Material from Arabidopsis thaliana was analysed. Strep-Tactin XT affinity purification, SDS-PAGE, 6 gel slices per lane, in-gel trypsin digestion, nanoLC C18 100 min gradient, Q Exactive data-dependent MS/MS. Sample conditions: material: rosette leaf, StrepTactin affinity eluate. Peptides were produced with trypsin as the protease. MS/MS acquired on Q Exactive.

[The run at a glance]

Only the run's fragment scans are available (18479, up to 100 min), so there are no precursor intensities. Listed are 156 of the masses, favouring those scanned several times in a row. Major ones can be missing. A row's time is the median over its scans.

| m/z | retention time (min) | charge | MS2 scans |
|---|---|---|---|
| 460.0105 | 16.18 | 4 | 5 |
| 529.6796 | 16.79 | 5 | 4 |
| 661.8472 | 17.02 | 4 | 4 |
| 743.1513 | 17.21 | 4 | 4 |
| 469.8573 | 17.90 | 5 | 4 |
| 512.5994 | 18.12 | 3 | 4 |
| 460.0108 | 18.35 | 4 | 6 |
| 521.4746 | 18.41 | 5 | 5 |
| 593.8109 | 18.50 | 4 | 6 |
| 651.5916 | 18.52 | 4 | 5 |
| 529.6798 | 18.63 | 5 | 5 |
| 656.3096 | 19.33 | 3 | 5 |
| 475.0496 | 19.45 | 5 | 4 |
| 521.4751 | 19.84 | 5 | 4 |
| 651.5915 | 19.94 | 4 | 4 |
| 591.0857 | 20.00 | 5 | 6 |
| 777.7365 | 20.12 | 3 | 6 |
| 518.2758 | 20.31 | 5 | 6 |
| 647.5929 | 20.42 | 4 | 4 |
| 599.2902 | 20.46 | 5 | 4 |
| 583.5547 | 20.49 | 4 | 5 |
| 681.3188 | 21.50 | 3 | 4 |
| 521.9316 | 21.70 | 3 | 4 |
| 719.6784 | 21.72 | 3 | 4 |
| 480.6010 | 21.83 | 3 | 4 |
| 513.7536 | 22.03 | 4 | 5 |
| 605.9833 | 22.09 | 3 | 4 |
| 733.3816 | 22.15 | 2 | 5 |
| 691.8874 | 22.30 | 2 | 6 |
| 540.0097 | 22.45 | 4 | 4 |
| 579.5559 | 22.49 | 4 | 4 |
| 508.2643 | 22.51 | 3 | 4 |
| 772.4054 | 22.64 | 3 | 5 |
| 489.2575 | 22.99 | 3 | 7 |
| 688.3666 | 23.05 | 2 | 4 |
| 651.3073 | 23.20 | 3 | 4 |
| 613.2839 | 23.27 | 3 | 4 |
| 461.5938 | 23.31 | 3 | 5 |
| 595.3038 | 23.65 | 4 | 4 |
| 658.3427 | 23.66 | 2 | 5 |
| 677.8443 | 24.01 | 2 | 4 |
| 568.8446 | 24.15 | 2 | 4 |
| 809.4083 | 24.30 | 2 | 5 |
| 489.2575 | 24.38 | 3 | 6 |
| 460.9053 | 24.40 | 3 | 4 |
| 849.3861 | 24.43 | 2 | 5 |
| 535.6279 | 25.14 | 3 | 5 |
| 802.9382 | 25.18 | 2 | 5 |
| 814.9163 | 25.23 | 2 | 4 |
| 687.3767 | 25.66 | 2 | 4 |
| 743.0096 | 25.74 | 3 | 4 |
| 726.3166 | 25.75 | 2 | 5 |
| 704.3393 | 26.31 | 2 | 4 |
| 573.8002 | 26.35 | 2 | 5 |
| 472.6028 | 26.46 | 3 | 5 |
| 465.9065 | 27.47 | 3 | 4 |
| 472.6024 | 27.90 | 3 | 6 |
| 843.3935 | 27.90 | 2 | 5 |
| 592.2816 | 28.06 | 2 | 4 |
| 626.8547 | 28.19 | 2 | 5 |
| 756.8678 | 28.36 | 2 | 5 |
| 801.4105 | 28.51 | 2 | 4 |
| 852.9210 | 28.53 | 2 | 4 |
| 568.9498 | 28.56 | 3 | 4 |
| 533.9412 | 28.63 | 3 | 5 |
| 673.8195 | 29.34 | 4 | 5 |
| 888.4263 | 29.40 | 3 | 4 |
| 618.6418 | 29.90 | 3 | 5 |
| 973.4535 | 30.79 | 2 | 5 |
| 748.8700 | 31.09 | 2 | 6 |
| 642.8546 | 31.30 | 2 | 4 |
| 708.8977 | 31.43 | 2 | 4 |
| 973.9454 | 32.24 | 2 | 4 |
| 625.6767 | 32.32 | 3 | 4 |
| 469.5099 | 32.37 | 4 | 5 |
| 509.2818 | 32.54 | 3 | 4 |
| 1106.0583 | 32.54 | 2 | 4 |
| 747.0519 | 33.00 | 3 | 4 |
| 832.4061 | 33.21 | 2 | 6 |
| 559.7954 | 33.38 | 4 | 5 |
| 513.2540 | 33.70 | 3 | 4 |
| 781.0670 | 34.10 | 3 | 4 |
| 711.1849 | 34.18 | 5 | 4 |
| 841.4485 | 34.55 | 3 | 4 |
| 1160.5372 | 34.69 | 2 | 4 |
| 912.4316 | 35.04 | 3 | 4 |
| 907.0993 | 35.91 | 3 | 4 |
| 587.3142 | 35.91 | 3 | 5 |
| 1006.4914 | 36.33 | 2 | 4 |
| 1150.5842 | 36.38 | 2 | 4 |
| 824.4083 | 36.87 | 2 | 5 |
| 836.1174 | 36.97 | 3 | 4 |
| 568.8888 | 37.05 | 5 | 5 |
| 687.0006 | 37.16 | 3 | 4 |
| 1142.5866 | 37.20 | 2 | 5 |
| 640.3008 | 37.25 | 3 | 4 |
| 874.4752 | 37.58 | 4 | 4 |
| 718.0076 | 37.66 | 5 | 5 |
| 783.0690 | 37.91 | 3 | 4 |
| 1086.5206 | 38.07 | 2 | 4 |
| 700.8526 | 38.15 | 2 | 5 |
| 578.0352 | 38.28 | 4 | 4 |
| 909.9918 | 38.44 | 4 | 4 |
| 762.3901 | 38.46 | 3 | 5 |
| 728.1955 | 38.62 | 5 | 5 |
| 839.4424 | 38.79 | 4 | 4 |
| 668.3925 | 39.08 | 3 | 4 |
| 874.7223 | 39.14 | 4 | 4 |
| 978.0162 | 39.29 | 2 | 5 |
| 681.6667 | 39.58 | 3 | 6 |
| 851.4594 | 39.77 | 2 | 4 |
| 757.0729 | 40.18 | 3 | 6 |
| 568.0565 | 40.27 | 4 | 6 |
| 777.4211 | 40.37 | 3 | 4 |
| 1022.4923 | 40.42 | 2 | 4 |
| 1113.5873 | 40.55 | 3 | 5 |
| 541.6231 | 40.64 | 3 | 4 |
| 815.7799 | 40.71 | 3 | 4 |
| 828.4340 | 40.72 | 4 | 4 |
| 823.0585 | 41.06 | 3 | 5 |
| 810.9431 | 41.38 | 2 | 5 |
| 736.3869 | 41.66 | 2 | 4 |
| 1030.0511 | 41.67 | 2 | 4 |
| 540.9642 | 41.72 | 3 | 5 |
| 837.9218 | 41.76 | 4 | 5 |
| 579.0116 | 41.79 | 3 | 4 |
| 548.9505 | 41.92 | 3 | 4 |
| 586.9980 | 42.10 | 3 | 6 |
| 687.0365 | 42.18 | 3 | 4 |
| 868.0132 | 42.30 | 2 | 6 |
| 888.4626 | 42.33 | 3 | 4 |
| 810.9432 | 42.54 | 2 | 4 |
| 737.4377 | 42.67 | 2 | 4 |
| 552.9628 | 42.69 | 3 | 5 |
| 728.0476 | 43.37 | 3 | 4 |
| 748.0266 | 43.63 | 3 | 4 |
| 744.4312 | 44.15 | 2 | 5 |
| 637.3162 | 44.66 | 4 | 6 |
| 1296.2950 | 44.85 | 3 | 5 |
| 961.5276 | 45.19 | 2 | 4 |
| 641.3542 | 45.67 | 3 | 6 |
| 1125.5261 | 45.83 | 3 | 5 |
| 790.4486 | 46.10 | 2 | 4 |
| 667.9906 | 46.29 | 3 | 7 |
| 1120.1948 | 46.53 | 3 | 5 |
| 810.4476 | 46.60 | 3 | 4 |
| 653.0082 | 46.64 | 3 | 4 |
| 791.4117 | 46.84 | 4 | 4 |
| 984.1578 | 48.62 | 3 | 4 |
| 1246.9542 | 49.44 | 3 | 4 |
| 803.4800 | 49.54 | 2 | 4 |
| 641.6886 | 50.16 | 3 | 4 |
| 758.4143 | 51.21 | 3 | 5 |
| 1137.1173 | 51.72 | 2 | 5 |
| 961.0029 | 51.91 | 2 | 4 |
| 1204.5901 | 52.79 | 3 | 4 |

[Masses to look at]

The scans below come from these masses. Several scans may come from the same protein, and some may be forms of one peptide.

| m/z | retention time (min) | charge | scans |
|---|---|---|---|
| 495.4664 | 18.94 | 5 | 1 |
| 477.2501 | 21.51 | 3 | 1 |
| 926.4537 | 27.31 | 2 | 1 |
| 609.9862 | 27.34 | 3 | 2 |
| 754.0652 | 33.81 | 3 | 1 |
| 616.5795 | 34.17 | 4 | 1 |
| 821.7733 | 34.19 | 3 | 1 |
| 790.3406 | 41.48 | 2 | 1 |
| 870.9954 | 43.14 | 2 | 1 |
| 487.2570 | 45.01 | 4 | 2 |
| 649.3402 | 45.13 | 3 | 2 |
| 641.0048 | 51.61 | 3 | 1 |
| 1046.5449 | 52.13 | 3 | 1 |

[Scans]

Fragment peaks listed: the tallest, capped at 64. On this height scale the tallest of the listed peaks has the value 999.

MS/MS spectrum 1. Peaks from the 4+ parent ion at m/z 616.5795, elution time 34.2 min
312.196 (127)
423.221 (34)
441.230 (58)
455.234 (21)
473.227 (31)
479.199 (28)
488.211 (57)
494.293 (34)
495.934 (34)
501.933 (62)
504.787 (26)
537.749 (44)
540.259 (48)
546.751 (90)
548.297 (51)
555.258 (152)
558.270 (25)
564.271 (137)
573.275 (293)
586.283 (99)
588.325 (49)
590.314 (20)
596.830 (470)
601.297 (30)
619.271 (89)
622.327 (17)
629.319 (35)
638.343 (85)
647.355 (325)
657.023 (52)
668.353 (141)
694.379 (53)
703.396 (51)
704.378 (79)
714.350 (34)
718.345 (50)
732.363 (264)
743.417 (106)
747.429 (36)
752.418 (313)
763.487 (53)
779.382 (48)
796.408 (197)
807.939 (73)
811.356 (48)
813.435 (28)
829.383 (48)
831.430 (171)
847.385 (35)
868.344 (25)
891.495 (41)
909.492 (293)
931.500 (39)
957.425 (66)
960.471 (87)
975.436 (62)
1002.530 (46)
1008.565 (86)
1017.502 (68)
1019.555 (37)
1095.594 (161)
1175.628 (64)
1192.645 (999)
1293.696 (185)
Potential peptides:
- MKETEIVEPLTPSVLQNLEHR: 99%
From: Coatomer subunit beta-2 (At4g31490, Q9SV20) (or a close relative)
Interpreted peaks: y10 1192.645, y10^2+ 596.830, y11^2+ 647.355, y13^2+ 752.418, y7 909.492, b6 732.363, y6 796.408, y11 1293.696, b7 831.430, y9 1095.594, y5 668.353, y13-H2O^2+ 743.417, b5 619.271, b8 960.471, y8 1008.565, y11-H2O^2+ 638.343, y14-H2O^2+ 807.939, y10-NH3 1175.628, y9^2+ 548.297, y6-NH3 779.382, y7-H2O 891.495, b6-H2O 714.350, internal ETEI 473.227, y8^2+ 504.787

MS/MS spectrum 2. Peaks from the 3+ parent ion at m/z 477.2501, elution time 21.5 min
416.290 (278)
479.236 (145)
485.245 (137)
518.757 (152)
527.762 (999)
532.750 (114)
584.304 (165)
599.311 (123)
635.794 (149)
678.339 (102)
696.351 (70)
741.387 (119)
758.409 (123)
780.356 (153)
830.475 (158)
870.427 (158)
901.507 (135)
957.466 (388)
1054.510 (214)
Potential peptides:
- YVLPSEDHTIQK: 90%
From: Coatomer subunit beta-2 (At4g31490, Q9SV20) (or a close relative)
Interpreted peaks: y9^2+ 527.762, y8 957.466, y9 1054.510, y10^2+ 584.304, y7 870.427, y9-H2O^2+ 518.757, y8^2+ 479.236, y6 741.387

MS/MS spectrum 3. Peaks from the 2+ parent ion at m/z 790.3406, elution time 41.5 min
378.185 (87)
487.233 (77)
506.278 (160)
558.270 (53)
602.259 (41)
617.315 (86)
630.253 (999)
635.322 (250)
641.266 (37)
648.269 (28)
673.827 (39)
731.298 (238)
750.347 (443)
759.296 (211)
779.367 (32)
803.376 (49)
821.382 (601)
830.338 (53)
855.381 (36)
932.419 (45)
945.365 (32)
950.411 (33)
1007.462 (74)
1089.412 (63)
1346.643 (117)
Potential peptides:
- MFVLDEADEMLSR + an aluminium ion in place of three protons (+23.958 Da) (site open): 90%
From: Eukaryotic initiation factor 4A-2 (TIF4A-2, P41377) (or a close relative)
Interpreted peaks: b5 630.253, y7 821.382, y6 750.347, y5 635.322, a6 731.298, b6 759.296, y4 506.278, b3 378.185, y5-H2O 617.315, y9 1089.412, b7 830.338, y7-H2O 803.376, y8-H2O 932.419, a5 602.259, b8 945.365

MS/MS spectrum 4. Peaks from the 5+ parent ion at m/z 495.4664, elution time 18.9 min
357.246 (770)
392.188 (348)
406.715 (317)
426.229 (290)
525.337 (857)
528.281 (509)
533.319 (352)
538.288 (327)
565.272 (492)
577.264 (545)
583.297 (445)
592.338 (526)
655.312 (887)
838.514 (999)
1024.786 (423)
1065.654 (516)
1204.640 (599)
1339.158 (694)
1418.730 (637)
Potential peptides:
- YTNTNLHGHDVGVVQANKPAPIK: 90%
From: Ran-binding protein M homolog (RANBPM, F4HYD7)
Interpreted peaks: y8 838.514, b12^2+ 655.312, y5 525.337, y3 357.246, b10^2+ 577.264, y10 1065.654, y10^2+ 533.319

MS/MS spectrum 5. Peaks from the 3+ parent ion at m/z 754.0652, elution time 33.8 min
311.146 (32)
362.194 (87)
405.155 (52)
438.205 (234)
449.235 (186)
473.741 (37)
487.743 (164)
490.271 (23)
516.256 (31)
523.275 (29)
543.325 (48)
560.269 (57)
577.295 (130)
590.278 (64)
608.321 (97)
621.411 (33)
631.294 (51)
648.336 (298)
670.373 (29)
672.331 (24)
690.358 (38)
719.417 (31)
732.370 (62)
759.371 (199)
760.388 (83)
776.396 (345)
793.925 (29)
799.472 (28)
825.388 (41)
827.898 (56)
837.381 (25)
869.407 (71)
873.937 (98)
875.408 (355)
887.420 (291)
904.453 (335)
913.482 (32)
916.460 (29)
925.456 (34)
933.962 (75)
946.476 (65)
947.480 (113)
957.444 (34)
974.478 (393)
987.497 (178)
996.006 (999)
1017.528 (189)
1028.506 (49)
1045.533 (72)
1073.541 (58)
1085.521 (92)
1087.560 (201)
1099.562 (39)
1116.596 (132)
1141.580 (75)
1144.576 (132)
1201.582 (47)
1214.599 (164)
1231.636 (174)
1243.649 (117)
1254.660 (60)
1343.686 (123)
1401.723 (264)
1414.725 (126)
Potential peptides:
- GIVPFC[Carbamidomethyl]K[Carbamidomethyl]GLDVIQQAQSGTGK: 90%
From: Eukaryotic initiation factor 4A-2 (TIF4A-2, P41377) (or a close relative)
Interpreted peaks: y18^2+ 996.006, y8 776.396, y9 904.453, y7 648.336, y9-NH3 887.420, y14 1401.723, y8-NH3 759.371, y10 1017.528, y5 449.235, y18-NH3^2+ 987.497, y12 1231.636, y12-NH3 1214.599, b10 1144.576, y11 1116.596, y6 577.295, b11 1243.649, y17^2+ 947.480, y16^2+ 873.937, y19^2+ 1045.533, internal PFC[Carbamidomethyl]K[Carbamidomethyl] 590.278, y6-NH3 560.269, y7-NH3 631.294, y11-NH3 1099.562, internal C[Carbamidomethyl]K[Carbamidomethyl]GL 516.256, y15^2+ 793.925, b8 916.460

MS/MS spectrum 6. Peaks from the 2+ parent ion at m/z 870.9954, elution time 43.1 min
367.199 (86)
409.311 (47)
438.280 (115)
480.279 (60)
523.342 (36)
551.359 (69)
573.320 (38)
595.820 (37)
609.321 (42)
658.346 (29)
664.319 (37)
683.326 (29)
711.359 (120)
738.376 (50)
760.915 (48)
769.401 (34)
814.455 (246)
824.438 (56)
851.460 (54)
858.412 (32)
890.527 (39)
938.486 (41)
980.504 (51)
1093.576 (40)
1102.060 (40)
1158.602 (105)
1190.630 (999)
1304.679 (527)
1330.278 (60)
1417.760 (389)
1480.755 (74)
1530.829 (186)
Potential peptides:
- IPILNPLELEEIGYK: 99%
From: Putative carboxyphosphonoenolpyruvate mutase (At2g43180, Q9ZW77)
Interpreted peaks: y10 1190.630, y11 1304.679, y12 1417.760, y14^2+ 814.455, y13 1530.829, internal PLELEE 711.359, y3 367.199, b5 551.359, y4 480.279, y7 851.460, y8 980.504, y6 738.376, y5 609.321, y9 1093.576, b8 890.527, y10^2+ 595.820

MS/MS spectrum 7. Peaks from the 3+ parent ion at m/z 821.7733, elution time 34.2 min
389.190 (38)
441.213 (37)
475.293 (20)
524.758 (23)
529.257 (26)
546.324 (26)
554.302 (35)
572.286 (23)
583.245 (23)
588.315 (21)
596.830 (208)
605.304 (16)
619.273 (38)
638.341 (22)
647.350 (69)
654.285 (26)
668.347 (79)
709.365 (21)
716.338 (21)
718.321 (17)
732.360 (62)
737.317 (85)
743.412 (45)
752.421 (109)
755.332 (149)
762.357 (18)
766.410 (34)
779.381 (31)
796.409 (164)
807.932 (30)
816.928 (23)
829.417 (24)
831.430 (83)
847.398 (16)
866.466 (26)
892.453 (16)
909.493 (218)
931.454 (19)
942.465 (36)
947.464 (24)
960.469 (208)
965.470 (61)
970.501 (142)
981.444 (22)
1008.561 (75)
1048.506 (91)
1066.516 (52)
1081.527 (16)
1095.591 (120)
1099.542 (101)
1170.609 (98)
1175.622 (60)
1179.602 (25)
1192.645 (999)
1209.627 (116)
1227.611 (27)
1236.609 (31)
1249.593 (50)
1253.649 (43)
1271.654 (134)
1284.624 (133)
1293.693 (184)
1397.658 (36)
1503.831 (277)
Same neutral mass as scan 1, at another charge and at about the same time. Shared peaks include that scan's y7, y8, y9, y10, y10^2+, y11, y11^2+ and y13^2+.
Potential peptides:
- MKETEIVEPLTPSVLQNLEHR: 99%
From: Coatomer subunit beta-2 (At4g31490, Q9SV20) (or a close relative)
Interpreted peaks: y10 1192.645, y13 1503.831, y7 909.493, y10^2+ 596.830, b8 960.469, y11 1293.693, y6 796.409, b11 1271.654, y9 1095.591, y13^2+ 752.421, b10 1170.609, b7 831.430, y5 668.347, y8 1008.561, y11^2+ 647.350, b6 732.360, y10-NH3 1175.622, y13-H2O^2+ 743.412, b11-H2O 1253.649, b5 619.273, b3 389.190, b8-H2O 942.465, y4 554.302, y6-NH3 779.381, y14-H2O^2+ 807.932, b9^2+ 529.257, y15^2+ 866.466, y14^2+ 816.928, y11-H2O^2+ 638.341, y10-NH3^2+ 588.315, y7-NH3 892.453
Probably mixed in: THTQDATPLTLGQEFGGYATQVK, charge 3, m/z 821.74; its peaks: y5 546.324, b5 583.245, b6 654.285, b7 755.332, y7 766.410, b9 965.470, y9 970.501, b10 1066.516, y10 1099.542, b11 1179.602, y12 1284.624

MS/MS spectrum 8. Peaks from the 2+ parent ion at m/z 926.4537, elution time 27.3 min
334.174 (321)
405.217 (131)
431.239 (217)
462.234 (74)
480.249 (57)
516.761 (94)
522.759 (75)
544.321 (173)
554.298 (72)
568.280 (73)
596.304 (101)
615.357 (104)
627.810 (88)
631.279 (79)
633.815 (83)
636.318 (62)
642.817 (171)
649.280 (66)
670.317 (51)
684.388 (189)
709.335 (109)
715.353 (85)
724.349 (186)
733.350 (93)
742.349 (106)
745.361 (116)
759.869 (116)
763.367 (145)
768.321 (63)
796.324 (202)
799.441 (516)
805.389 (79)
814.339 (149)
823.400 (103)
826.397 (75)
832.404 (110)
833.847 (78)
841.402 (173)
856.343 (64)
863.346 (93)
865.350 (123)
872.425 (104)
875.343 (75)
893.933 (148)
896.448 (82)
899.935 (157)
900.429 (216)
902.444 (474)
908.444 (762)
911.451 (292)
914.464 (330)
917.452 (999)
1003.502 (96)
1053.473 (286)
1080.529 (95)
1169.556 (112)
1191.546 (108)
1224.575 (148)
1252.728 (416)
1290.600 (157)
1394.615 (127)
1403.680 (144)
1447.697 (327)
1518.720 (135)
Potential peptides:
- GIYAYGFEKPSAIQQR with an aluminium ion in place of three protons (+23.958 Da) (unlocalised): 90%
From: Eukaryotic initiation factor 4A-2 (TIF4A-2, P41377) (or a close relative)
Interpreted peaks: parent-H2O^2+ 917.452, y7 799.441, y12 1447.697, b3 334.174, b9 1053.473, y3 431.239, y6-H2O 684.388, y12^2+ 724.349, y4 544.321, y14^2+ 841.402, y11^2+ 642.817, b13-H2O 1403.680, y13 1518.720, b4 405.217, y13^2+ 759.869, y14-H2O^2+ 832.404, y5 615.357, y9 1080.529, y12-H2O^2+ 715.353, y11-H2O^2+ 633.815, b5 568.280

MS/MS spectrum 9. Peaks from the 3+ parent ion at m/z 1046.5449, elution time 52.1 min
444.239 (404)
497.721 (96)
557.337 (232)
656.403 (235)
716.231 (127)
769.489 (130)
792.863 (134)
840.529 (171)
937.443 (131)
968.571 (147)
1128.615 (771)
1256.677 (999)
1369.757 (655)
Potential peptides:
- TATFC[Carbamidomethyl]SGVLQQLDYALLQC[Carbamidomethyl]QALVLAPTR: 50%
- TATFC[Carbamidomethyl]SGVLQQLDFSLIQC[Carbamidomethyl]QALVLAPTR: 35%
From: Eukaryotic initiation factor 4A-2 (TIF4A-2, P41377), if the peptide is right
Interpreted peaks, assuming the first: y11 1256.677, y10 1128.615, y12 1369.757, y6 656.403, y5 557.337, y8 840.529, b9 937.443, y7 769.489

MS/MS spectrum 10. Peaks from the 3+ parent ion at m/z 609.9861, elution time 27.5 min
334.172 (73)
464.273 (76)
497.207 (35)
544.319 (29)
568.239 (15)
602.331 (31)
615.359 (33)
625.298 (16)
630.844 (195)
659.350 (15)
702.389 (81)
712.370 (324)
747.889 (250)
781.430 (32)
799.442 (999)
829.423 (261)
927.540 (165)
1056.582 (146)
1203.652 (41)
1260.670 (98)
Compared with scan 8, this peptide measures about 23.96 Da lighter. Recurring here: scan 8's b3, y4, y5 and y7. Moved by the same mass, divided by the ion's charge: that scan's y9 to 1056.582, y11^2+ to 630.844, y12^2+ to 712.370, y13^2+ to 747.889, y14^2+ to 829.423.
Potential peptides:
- GIYAYGFEKPSAIQQR: 99%
From: Eukaryotic initiation factor 4A-2 (TIF4A-2, P41377) (or a close relative)
Interpreted peaks: y7 799.442, y12^2+ 712.370, y14^2+ 829.423, y13^2+ 747.889, y11^2+ 630.844, y8 927.540, y9 1056.582, y11 1260.670, y6 702.389, y8^2+ 464.273, b3 334.172, y10 1203.652, internal YGFE 497.207, y5 615.359, y7-H2O 781.430, y10^2+ 602.331, y4 544.319, b6 625.298

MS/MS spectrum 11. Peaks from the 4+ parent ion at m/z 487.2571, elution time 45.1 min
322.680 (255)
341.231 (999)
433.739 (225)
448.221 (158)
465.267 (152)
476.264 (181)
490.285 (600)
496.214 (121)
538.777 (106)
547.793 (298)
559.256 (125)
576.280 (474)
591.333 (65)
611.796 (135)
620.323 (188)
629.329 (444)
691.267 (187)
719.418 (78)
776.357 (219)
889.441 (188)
Potential peptides: no peptide assigned

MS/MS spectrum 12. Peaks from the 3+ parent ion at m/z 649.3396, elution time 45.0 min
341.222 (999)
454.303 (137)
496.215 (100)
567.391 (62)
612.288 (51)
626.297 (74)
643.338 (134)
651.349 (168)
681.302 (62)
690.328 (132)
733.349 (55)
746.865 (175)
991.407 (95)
Potential peptides:
- GFKDQIYDIFQLLPPK + an aluminium ion in place of three protons (+23.958 Da) (site open): 40%
- none of these: 60%
From: Eukaryotic initiation factor 4A-2 (TIF4A-2, P41377) (or a close relative), if the peptide is right
Interpreted peaks: y3 341.222, b12^2+ 746.865, y4 454.303, parent-H2O^3+ 643.338, b11^2+ 690.328, b8^2+ 496.215, b8 991.407, b10^2+ 626.297, y5 567.391, b11-H2O^2+ 681.302

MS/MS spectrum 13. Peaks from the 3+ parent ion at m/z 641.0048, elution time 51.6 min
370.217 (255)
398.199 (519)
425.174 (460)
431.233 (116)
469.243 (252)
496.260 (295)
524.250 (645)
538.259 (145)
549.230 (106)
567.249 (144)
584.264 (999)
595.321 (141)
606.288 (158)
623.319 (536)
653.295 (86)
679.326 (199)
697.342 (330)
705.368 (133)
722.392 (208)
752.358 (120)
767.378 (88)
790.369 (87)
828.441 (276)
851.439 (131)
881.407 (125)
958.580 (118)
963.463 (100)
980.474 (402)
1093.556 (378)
Potential peptides:
- FYNVVVEELPSNVADLL: 90%
From: Eukaryotic initiation factor 4A-2 (TIF4A-2, P41377) (or a close relative)
Interpreted peaks: internal PSNVAD 584.264, b4 524.250, b5 623.319, b3 425.174, b8 980.474, b9 1093.556, y8 828.441, internal PSNVA 469.243, b6 722.392, b5-NH3 606.288, a5 595.321, b6-NH3 705.368, b7 851.439, b8-NH3 963.463

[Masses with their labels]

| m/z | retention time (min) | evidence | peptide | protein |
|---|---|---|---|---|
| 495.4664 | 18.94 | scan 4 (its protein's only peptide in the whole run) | YTNTNLHGHDVGVVQANKPAPIK | RANBPM (rests on one peptide) |
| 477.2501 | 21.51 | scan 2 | YVLPSEDHTIQK | At4g31490 (or a close relative) |
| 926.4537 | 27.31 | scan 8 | GIYAYGFEKPSAIQQR, carrying an aluminium ion in place of three protons (+23.958 Da) at an undetermined site | TIF4A-2 (or a close relative) |
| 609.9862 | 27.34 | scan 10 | GIYAYGFEKPSAIQQR | TIF4A-2 (or a close relative) |
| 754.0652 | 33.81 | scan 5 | GIVPFC[Carbamidomethyl]K[Carbamidomethyl]GLDVIQQAQSGTGK | TIF4A-2 (or a close relative) |
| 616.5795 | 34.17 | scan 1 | MKETEIVEPLTPSVLQNLEHR | At4g31490 (or a close relative) |
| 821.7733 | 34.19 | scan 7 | MKETEIVEPLTPSVLQNLEHR | At4g31490 (or a close relative) |
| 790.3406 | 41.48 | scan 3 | MFVLDEADEMLSR plus an aluminium ion in place of three protons (+23.958 Da), site not determined | TIF4A-2 (or a close relative) |
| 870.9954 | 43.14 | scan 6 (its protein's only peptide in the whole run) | IPILNPLELEEIGYK | Putative carboxyphosphonoenolpyruvate mutase (Q9ZW77) (rests on one peptide) |
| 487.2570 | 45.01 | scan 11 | unassigned | - |
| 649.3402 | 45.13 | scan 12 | GFKDQIYDIFQLLPPK with an aluminium ion in place of three protons (+23.958 Da) (unlocalised) (only a guess) | TIF4A-2 (or a close relative), if the peptide is right |
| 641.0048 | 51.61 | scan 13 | FYNVVVEELPSNVADLL | TIF4A-2 (or a close relative) |
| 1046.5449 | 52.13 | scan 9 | TATFC[Carbamidomethyl]SGVLQQLDYALLQC[Carbamidomethyl]QALVLAPTR (uncertain) | TIF4A-2, if the peptide is right |

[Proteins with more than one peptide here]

- Scans 1, 2 and 7: 2 peptides of Coatomer subunit beta-2 (At4g31490, Q9SV20). These scans cover residues 61-72 and 123-143 of its 948 residues. Each could also come from a close relative.
- Scans 3, 5, 8, 10 and 13: 4 peptides of Eukaryotic initiation factor 4A-2 (TIF4A-2, P41377). These scans cover residues 53-89, 184-196 and 396-412 of its 412 residues. Each could also come from a close relative. Scans 9 and 12 may belong here too.